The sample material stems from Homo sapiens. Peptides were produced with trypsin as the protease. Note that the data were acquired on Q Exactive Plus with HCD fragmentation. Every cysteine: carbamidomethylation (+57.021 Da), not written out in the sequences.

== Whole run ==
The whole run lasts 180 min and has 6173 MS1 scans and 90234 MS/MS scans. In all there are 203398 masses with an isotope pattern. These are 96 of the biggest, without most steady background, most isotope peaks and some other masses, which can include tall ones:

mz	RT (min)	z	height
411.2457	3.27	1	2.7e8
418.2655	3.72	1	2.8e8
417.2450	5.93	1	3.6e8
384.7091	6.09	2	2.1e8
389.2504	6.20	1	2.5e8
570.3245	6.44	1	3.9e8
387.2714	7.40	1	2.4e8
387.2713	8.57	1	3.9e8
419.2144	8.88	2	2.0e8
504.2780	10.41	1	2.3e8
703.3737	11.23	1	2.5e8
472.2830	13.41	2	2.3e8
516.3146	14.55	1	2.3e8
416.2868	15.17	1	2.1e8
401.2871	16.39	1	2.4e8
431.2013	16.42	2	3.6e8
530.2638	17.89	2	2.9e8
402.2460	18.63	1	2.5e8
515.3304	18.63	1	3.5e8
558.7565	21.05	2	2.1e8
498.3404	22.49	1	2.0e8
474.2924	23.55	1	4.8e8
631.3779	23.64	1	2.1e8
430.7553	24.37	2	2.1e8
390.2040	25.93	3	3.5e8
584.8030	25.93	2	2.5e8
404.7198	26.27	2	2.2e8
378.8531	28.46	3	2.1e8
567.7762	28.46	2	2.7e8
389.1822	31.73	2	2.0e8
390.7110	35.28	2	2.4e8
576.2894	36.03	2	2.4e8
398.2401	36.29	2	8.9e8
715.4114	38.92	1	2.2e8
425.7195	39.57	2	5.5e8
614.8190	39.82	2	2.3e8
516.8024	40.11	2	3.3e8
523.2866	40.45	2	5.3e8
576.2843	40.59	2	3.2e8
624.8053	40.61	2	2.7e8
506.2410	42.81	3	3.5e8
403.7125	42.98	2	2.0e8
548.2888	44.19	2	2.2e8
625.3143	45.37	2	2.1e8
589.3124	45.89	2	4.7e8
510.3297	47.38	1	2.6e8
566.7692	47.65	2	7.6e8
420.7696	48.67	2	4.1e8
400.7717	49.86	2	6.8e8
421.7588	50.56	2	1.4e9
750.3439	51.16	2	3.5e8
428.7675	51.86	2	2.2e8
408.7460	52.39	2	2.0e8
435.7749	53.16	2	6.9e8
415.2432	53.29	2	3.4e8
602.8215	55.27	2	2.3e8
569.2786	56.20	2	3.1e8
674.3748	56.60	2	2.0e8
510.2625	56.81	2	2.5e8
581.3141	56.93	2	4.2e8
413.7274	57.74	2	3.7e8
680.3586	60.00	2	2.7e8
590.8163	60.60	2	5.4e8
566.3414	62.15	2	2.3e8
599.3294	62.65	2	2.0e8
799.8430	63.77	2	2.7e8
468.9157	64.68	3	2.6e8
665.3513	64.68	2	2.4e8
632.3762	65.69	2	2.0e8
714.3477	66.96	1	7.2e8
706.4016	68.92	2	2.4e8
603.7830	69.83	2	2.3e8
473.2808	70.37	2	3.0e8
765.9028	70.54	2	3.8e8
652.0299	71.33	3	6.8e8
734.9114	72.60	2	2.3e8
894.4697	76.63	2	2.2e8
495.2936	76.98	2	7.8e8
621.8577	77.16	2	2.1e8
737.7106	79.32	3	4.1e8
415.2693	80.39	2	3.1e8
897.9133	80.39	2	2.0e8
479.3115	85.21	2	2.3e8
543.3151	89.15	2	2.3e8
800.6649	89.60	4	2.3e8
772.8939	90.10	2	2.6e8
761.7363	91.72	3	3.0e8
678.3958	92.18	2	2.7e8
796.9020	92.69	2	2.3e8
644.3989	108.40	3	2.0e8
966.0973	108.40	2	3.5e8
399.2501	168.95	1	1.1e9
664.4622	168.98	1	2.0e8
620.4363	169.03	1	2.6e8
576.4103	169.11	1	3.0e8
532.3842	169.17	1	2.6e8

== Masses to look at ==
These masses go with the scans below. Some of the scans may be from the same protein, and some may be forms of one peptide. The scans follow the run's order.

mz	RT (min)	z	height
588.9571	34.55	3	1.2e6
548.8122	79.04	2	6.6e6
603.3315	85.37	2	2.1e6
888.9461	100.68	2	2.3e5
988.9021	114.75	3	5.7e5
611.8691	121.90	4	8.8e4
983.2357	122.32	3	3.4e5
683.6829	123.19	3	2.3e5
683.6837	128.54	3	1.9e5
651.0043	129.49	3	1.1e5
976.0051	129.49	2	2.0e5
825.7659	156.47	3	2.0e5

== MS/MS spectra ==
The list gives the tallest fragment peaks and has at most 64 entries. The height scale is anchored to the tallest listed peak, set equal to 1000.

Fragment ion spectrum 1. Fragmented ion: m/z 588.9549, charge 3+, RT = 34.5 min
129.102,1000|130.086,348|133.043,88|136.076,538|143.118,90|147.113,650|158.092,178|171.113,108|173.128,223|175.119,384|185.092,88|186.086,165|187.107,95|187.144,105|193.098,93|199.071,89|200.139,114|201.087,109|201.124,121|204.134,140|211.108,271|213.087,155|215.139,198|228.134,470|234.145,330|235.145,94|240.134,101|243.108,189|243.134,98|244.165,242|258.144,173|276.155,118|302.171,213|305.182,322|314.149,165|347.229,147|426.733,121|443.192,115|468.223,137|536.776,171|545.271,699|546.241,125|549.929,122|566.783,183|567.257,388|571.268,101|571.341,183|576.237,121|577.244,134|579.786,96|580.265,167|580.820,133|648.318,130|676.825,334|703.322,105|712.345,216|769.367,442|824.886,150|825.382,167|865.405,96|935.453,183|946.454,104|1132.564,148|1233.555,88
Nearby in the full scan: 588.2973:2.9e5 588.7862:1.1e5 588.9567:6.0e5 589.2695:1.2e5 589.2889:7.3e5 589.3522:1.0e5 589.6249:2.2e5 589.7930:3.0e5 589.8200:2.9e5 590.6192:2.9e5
Peak annotations:
y1 +K: 147.113
y2 +G: 204.134
y3 +T: 305.182
y7: 703.322
y9 +SR: 946.454
y11 +SV: 1132.564
y11^2+: 566.783
y12^2+ +Y: 648.318
y13^2+ +G: 676.825
y14^2+ +A: 712.345
y15^2+ +N: 769.367
b2 +VQ: 228.134
y1-H2O: 129.102
y1-NH3: 130.086
y2-NH3: 187.107
y16-NH3^2+: 824.886
b2-NH3: 211.108
a2: 200.139
internal-NAG: 243.108
Imm-Y: 136.076
y16-NH3^2+ M+1: 825.382
Sequence: VQNAGYSVSRPEGDTGK
Probability correct: 99%
Source protein: Beta-1,4-galactosyltransferase 5 (B4GALT5, O43286)

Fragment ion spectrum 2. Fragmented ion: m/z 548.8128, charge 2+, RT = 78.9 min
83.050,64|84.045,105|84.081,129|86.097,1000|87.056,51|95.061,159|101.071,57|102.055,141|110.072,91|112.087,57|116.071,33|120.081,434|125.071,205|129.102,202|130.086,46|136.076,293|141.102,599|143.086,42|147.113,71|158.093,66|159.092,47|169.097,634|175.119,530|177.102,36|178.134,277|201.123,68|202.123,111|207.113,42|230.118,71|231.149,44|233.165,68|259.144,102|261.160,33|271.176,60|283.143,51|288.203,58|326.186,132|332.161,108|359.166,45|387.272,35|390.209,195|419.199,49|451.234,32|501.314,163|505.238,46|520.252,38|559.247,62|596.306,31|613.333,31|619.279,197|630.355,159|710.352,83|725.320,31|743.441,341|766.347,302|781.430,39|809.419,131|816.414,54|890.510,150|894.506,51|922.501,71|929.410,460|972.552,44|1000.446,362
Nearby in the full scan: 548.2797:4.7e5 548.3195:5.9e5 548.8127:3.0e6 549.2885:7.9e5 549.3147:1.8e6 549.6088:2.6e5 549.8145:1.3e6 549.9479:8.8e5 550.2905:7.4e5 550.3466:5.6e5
Peak annotations:
y1 +R: 175.119
y2 +I: 288.203
y3 +V: 387.272
y6 +QVE: 743.441
b2 +[Delta:H(2)C(2)]-QQ: 283.143
b6: 710.352
b7 +V: 809.419
b8 +I: 922.501
y1-NH3: 158.093
y2-NH3: 271.176
a3: 326.186
a8: 894.506
Imm-E-H2O: 84.045
Imm-L/I: 86.097
Imm-Q: 101.071
Imm-E: 102.055
Imm-R-NH3: 112.087
Sequence: [Delta:H(2)C(2)]-QQAQVEVIR
Probability correct: 90%
Source protein: Intermembrane lipid transfer protein VPS13C (VPS13C, Q709C8)

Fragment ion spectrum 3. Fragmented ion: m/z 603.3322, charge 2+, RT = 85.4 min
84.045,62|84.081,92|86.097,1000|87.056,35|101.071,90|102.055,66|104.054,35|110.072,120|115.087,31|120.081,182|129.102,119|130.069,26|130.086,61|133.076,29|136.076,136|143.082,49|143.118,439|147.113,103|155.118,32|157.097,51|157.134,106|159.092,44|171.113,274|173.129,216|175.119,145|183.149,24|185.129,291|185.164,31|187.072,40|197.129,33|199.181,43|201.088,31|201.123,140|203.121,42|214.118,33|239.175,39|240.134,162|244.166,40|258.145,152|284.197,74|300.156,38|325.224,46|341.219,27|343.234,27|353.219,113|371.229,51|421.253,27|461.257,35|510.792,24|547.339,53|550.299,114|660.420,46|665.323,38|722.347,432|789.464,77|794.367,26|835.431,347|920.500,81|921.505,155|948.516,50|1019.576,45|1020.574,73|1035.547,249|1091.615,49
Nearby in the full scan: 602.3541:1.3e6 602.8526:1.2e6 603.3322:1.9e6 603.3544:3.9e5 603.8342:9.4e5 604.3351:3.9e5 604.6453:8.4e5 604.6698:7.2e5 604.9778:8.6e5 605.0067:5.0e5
Peak annotations:
y1 +R: 175.119
y3 +VF: 421.253
y4 +E: 550.299
y5 +D: 665.323
y6 +G: 722.347
y7 +L: 835.431
y8 +I: 948.516
y9 +S: 1035.547
b2 +AV: 171.113
b3 +S: 258.145
b4 +I: 371.229
b3-H2O: 240.134
b4-H2O: 353.219
a2: 143.118
a4: 343.234
internal-SI-CO: 173.129
internal-SI: 201.123
internal-ILG: 284.197
Imm-E-H2O: 84.045
Imm-L/I: 86.097
Imm-E: 102.055
Imm-F: 120.081
Sequence: AVSILGDEVFR
Probability correct: 99%
Source protein: Intermembrane lipid transfer protein VPS13C (VPS13C, Q709C8)

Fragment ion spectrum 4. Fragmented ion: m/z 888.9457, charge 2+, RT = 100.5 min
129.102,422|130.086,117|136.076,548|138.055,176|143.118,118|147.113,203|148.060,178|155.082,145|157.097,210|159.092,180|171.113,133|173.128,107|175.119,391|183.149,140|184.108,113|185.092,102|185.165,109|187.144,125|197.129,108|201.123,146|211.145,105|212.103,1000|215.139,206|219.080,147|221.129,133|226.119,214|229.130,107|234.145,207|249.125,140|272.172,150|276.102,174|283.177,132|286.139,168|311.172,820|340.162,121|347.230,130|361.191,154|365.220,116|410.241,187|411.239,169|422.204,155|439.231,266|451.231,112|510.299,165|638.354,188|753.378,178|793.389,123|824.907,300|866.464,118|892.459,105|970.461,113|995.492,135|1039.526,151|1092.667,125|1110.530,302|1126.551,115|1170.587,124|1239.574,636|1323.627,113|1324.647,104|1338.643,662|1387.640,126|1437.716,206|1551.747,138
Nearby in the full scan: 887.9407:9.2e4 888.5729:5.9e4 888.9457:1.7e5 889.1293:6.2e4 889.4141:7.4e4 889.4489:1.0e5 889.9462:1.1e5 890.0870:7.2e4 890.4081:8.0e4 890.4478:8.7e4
Peak annotations:
y1 +K: 147.113
y2 +S: 234.145
y3 +L: 347.230
y5 +QY: 638.354
y6 +D: 753.378
y7 +I: 866.464
y9 +DE: 1110.530
y10 +E: 1239.574
y11 +V: 1338.643
y12 +V: 1437.716
y13 +N: 1551.747
y14^2+ +P: 824.907
b3 +GAP: 226.119
b4 +N: 340.162
b5 +V: 439.231
y1-H2O: 129.102
y1-NH3: 130.086
b5-NH3: 422.204
a5: 411.239
internal-PNV: 311.172
internal-PNVV: 410.241
Imm-Y: 136.076
Sequence: GAPNVVEDEIDQYLSK
Probability correct: 99%
Source protein: Nuclear protein localization protein 4 homolog (NPLOC4, Q8TAT6)

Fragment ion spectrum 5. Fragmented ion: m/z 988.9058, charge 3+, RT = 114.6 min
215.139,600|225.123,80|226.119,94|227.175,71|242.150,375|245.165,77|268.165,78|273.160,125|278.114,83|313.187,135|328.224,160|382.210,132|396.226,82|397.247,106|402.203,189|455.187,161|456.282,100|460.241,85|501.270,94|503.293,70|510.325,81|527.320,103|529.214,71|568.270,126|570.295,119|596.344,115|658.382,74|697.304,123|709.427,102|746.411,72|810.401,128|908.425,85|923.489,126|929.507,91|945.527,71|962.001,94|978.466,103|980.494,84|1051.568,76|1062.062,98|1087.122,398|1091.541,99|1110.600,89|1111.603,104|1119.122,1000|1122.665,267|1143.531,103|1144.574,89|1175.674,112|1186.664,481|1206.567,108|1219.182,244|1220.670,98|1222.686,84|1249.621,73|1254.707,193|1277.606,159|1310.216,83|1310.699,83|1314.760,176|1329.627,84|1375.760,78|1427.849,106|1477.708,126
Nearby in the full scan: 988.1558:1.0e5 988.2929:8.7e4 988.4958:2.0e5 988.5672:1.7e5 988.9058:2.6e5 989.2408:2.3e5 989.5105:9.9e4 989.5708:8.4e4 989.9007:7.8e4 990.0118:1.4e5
Peak annotations:
y4: 503.293
y10: 1186.664
y11 +K: 1314.760
y12 +L: 1427.849
y19^2+: 1119.122
y20^2+ +L: 1175.674
y21^2+ +S: 1219.182
y22^2+ +A: 1254.707
b2 +TI: 215.139
b3 +L: 328.224
b4 +Q: 456.282
b5 +A: 527.320
y10-CH4SO: 1122.665
y19-CH4SO^2+: 1087.122
y19-NH3^2+: 1110.600
y23-NH3^2+: 1310.216
b6-H2O: 596.344
b7-H2O: 709.427
b22-NH3^2+: 1222.686
internal-PQ: 226.119
internal-IL: 227.175
internal-LQ: 242.150
internal-LQA: 313.187
internal-PQND: 455.187
internal-PQNDI: 568.270
Sequence: TILQASLPQNDIEILKPVNM[Oxidation]LLSIQR at M+1
Probability correct: 90%
Source protein: Intermembrane lipid transfer protein VPS13C (VPS13C, Q709C8)

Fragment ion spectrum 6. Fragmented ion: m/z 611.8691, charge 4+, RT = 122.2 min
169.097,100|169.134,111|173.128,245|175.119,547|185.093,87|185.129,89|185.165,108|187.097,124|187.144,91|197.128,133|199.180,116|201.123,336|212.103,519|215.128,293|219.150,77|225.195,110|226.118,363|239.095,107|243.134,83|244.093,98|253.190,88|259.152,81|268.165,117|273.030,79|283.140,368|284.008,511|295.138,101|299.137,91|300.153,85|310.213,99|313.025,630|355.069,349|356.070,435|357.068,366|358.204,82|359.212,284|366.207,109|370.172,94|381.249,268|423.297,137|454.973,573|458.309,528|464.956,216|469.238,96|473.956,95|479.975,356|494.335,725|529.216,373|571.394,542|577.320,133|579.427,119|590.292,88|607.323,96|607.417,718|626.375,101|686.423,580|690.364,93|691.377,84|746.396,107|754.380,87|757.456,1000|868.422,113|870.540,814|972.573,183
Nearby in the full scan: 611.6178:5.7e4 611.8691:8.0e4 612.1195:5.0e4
Peak annotations:
y1 +R: 175.119
y4 +GLI: 458.309
y5 +L: 571.394
y6 +D: 686.423
y7 +A: 757.456
y8 +I: 870.540
y12^2+: 626.375
b2 +AP: 169.097
b3 +V: 268.165
b4 +I: 381.249
b5 +I: 494.335
b6 +I: 607.417
internal-PNA: 283.140
internal-SPN: 299.137
internal-IAD: 300.153
internal-PVI: 310.213
internal-SPNA: 370.172
internal-PVII: 423.297
Sequence: APVIIIPQSSVSPNAVIADLGLIR at M+1
Probability correct: 95%
Source protein: Intermembrane lipid transfer protein VPS13C (VPS13C, Q709C8)

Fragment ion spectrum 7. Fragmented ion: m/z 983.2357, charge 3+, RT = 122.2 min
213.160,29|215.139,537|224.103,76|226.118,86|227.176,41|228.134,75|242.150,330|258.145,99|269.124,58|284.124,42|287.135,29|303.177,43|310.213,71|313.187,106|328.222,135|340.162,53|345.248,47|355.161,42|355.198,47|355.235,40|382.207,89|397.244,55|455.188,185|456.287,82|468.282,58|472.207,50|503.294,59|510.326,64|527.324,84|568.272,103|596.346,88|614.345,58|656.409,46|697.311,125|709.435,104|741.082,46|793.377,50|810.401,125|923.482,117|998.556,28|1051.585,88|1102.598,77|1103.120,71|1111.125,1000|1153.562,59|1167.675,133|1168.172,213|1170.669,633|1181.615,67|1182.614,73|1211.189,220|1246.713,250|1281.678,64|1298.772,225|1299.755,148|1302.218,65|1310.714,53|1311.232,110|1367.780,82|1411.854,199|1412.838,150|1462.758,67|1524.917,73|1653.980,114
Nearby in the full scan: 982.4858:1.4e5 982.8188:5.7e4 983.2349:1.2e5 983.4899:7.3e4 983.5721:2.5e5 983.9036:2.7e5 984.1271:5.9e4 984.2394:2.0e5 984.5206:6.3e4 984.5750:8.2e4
Peak annotations:
y2 +QR: 303.177
y4 +SI: 503.294
y10: 1170.669
y11 +K: 1298.772
y12 +L: 1411.854
y13 +I: 1524.917
y14 +E: 1653.980
y17^2+ +NDI: 998.556
y19^2+ +PQ: 1111.125
y20^2+ +L: 1167.675
y21^2+ +S: 1211.189
y22^2+ +A: 1246.713
y23^2+ +Q: 1310.714
b2 +TI: 215.139
b3 +L: 328.222
b4 +Q: 456.287
b5 +A: 527.324
b6 +S: 614.345
b11: 1181.615
y19-NH3^2+: 1102.598
y23-NH3^2+: 1302.218
b3-H2O: 310.213
b6-H2O: 596.346
b7-H2O: 709.435
internal-PQ: 226.118
internal-IL: 227.176
internal-LQ: 242.150
internal-QAS-H2O: 269.124
internal-QAS: 287.135
internal-LQA: 313.187
internal-PQN: 340.162
internal-ILQ: 355.235
internal-PQND: 455.188
internal-NDIE: 472.207
internal-PQNDI: 568.272
internal-PQNDIE: 697.311
y20^2+ M+1: 1168.172
b11 M+1: 1182.614
Sequence: TILQASLPQNDIEILKPVNMLLSIQR
Probability correct: 99%
Source protein: Intermembrane lipid transfer protein VPS13C (VPS13C, Q709C8)

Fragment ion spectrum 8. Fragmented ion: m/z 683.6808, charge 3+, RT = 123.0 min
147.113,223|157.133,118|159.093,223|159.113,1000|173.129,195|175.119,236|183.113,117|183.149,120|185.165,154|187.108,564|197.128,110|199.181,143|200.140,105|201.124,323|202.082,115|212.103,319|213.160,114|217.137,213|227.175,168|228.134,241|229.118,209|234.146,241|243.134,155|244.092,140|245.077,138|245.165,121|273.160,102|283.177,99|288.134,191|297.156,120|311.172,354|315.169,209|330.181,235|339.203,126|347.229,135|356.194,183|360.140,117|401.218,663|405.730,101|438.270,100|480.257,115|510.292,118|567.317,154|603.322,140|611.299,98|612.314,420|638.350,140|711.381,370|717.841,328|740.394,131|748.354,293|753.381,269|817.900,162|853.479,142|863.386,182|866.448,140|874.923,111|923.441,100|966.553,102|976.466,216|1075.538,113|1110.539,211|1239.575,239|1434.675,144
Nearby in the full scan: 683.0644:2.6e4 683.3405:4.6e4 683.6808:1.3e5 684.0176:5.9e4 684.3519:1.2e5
Compared with scan 4, the neutral mass is about 272.14 Da heavier. Shared peaks include scan 4's y1, y2, y3, y5, y6, y9 and y10. Moved by the same mass: that scan's b4 to 612.314 (b6 here), b5 to 711.381 (b7 here).
Peak annotations:
y1 +K: 147.113
y2 +S: 234.146
y3 +L: 347.229
y4 +Y: 510.292
y5 +Q: 638.350
y6 +D: 753.381
y9 +DEI: 1110.539
y10 +E: 1239.575
b2 +[Delta:H(2)C(2)]-VF: 273.160
b3 +G: 330.181
b4 +A: 401.218
b6 +PN: 612.314
b7 +V: 711.381
b5-H2O: 480.257
a2: 245.165
internal-PNV: 311.172
Sequence: [Delta:H(2)C(2)]-VFGAPNVVEDEIDQYLSK
Probability correct: 90%
Source protein: Nuclear protein localization protein 4 homolog (NPLOC4, Q8TAT6)

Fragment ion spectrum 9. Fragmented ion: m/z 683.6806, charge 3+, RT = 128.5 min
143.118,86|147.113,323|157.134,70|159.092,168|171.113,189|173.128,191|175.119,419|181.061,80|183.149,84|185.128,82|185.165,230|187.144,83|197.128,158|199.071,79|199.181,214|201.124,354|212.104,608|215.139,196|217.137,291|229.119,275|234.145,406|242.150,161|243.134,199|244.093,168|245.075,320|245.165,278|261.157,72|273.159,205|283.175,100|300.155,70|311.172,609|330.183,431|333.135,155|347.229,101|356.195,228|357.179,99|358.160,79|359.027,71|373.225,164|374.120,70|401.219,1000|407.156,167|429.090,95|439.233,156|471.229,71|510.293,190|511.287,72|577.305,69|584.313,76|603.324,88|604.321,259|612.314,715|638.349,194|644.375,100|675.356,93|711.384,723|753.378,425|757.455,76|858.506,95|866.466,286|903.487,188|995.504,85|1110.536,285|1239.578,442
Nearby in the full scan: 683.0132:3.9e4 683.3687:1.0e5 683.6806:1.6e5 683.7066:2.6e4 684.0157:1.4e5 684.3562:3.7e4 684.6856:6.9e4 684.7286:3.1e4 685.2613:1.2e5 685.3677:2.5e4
Same precursor as scan 8, but 5 min later. Recurring here: scan 8's y1, y2, y3, y4, y5, y6, y9 and y10.
Peak annotations:
y1 +K: 147.113
y2 +S: 234.145
y3 +L: 347.229
y4 +Y: 510.293
y5 +Q: 638.349
y6 +D: 753.378
y7 +I: 866.466
y8 +E: 995.504
y9 +D: 1110.536
y10 +E: 1239.578
b2 +[Delta:H(2)C(2)]-VF: 273.159
b3 +G: 330.183
b4 +A: 401.219
b6 +PN: 612.314
b7 +V: 711.384
a2: 245.165
a4: 373.225
internal-LS-CO: 173.128
internal-LS: 201.124
internal-PN: 212.104
internal-EI-CO: 215.139
internal-VE: 229.119
internal-EI: 243.134
internal-DQ: 244.093
internal-ED: 245.075
internal-PNV: 311.172
internal-IDQ: 357.179
internal-DEI: 358.160
internal-EDE: 374.120
internal-DQY: 407.156
Sequence: [Delta:H(2)C(2)]-VFGAPNVVEDEIDQYLSK
Probability correct: 90%
Source protein: Nuclear protein localization protein 4 homolog (NPLOC4, Q8TAT6)

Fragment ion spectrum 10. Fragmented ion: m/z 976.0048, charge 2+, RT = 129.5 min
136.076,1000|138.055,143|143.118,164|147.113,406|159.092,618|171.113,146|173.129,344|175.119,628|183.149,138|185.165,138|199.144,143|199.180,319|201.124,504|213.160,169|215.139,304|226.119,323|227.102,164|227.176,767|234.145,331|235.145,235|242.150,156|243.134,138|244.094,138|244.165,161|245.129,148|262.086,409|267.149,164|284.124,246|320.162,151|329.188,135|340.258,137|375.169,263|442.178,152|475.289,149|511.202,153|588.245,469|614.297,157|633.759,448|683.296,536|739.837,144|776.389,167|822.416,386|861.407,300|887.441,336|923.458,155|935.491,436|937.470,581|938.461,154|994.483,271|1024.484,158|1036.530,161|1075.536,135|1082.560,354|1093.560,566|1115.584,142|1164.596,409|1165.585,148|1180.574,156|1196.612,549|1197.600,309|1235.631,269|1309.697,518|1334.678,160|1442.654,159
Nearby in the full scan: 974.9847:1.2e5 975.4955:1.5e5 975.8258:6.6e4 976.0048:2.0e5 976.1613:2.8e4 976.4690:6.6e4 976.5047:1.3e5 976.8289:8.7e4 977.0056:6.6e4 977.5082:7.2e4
Peak annotations:
y1 +K: 147.113
y7: 822.416
y8 +L: 935.491
y9 +F: 1082.560
y10 +N: 1196.612
y11 +L: 1309.697
b3 +FFM[Oxidation]: 442.178
y2-NH3: 201.124
b4-H2O: 511.202
a2: 267.149
Sequence: FFM[Oxidation]SLLNFLNNFQTAK
Probability correct: 90%
Source protein: Intermembrane lipid transfer protein VPS13C (VPS13C, Q709C8)

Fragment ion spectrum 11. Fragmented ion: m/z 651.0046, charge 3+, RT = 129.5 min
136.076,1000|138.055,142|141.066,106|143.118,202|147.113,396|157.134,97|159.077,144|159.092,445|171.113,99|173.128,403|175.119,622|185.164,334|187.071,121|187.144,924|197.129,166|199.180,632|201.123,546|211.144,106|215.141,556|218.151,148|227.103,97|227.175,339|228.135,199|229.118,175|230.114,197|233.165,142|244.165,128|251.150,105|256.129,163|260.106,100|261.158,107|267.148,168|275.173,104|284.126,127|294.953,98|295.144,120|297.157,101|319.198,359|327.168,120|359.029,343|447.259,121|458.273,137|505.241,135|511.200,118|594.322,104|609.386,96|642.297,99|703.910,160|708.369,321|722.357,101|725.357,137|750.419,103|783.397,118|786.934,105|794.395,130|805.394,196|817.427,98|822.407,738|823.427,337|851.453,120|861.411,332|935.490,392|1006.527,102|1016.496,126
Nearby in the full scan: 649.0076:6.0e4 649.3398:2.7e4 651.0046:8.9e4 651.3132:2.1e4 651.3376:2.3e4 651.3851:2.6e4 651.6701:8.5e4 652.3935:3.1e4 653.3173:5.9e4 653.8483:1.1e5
The same neutral mass as scan 10, in a different charge state and at about the same time. Shared peaks include that scan's y1, y7 and y8.
Peak annotations:
y1 +K: 147.113
y2 +A: 218.151
y3 +T: 319.198
y4 +Q: 447.259
y5 +F: 594.322
y6 +N: 708.369
y7 +N: 822.407
y8 +L: 935.490
b2 +FF: 295.144
b5 +M[Oxidation]SL: 642.297
b8 +LNF: 1016.496
y2-NH3: 201.123
y7-NH3: 805.394
b4-H2O: 511.200
a2: 267.148
Sequence: FFM[Oxidation]SLLNFLNNFQTAK
Probability correct: 90%
Source protein: Intermembrane lipid transfer protein VPS13C (VPS13C, Q709C8)

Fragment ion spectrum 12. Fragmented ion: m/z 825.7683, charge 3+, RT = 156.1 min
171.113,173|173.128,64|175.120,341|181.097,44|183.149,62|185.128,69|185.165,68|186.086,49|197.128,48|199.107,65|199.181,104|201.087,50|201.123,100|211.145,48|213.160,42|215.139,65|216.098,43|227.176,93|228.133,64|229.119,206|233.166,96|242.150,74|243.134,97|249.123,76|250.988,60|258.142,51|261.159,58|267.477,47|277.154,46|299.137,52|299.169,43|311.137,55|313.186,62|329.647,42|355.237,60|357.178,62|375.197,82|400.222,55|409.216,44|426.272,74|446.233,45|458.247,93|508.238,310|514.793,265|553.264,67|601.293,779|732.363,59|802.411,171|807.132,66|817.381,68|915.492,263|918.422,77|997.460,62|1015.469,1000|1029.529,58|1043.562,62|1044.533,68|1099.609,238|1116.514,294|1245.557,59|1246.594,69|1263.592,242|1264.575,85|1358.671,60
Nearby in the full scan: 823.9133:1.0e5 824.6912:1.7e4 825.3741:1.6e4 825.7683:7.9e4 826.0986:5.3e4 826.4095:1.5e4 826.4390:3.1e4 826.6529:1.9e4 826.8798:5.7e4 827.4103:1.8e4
Peak annotations:
y1 +R: 175.120
y3 +AE: 375.197
y5 +PE: 601.293
y7 +TD: 817.381
y8 +T: 918.422
y9 +P: 1015.469
y9^2+: 508.238
y10 +T: 1116.514
y11 +F: 1263.592
b2 +ID: 229.119
b3 +Q: 357.178
b8: 802.411
b9 +I: 915.492
b11 +IA: 1099.609
y9-H2O: 997.460
y11-H2O: 1245.557
y12-H2O: 1358.671
a2: 201.123
internal-LG: 171.113
internal-TP-H2O: 181.097
internal-AI: 185.128
internal-QG: 186.086
internal-TP: 199.107
internal-II-CO: 199.181
internal-EA: 201.087
internal-II: 227.176
internal-FL-CO: 233.166
internal-LGA: 242.150
internal-FT: 249.123
internal-FL: 261.159
internal-LGAI: 355.237
Sequence: IDQGFLGAIIALFTPTTDPEAER
Probability correct: 99%
Source protein: Intermembrane lipid transfer protein VPS13C (VPS13C, Q709C8)

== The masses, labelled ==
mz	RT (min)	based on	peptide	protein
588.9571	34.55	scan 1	VQNAGYSVSRPEGDTGK	B4GALT5
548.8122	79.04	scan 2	[Delta:H(2)C(2)]-QQAQVEVIR	VPS13C
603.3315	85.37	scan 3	AVSILGDEVFR	VPS13C
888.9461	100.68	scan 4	GAPNVVEDEIDQYLSK	NPLOC4
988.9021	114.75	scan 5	TILQASLPQNDIEILKPVNM[Oxidation]LLSIQR at M+1	VPS13C
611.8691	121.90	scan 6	APVIIIPQSSVSPNAVIADLGLIR at M+1	VPS13C
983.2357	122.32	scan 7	TILQASLPQNDIEILKPVNMLLSIQR	VPS13C
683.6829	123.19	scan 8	[Delta:H(2)C(2)]-VFGAPNVVEDEIDQYLSK	NPLOC4
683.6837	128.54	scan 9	[Delta:H(2)C(2)]-VFGAPNVVEDEIDQYLSK	NPLOC4
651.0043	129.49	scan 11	FFM[Oxidation]SLLNFLNNFQTAK	VPS13C
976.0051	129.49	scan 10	FFM[Oxidation]SLLNFLNNFQTAK	VPS13C
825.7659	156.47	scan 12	IDQGFLGAIIALFTPTTDPEAER	VPS13C

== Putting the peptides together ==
- Scans 2, 3, 5, 6, 7, 10, 11 and 12: 6 peptides of Intermembrane lipid transfer protein VPS13C (VPS13C, Q709C8). These scans cover residues 446-454, 1661-1671, 1711-1726, 1762-1785, 1819-1844 and 3272-3294 of its 3753 residues.
- Scans 4, 8 and 9: 2 peptides of Nuclear protein localization protein 4 homolog (NPLOC4, Q8TAT6). These scans cover residues 99-116 of its 608 residues.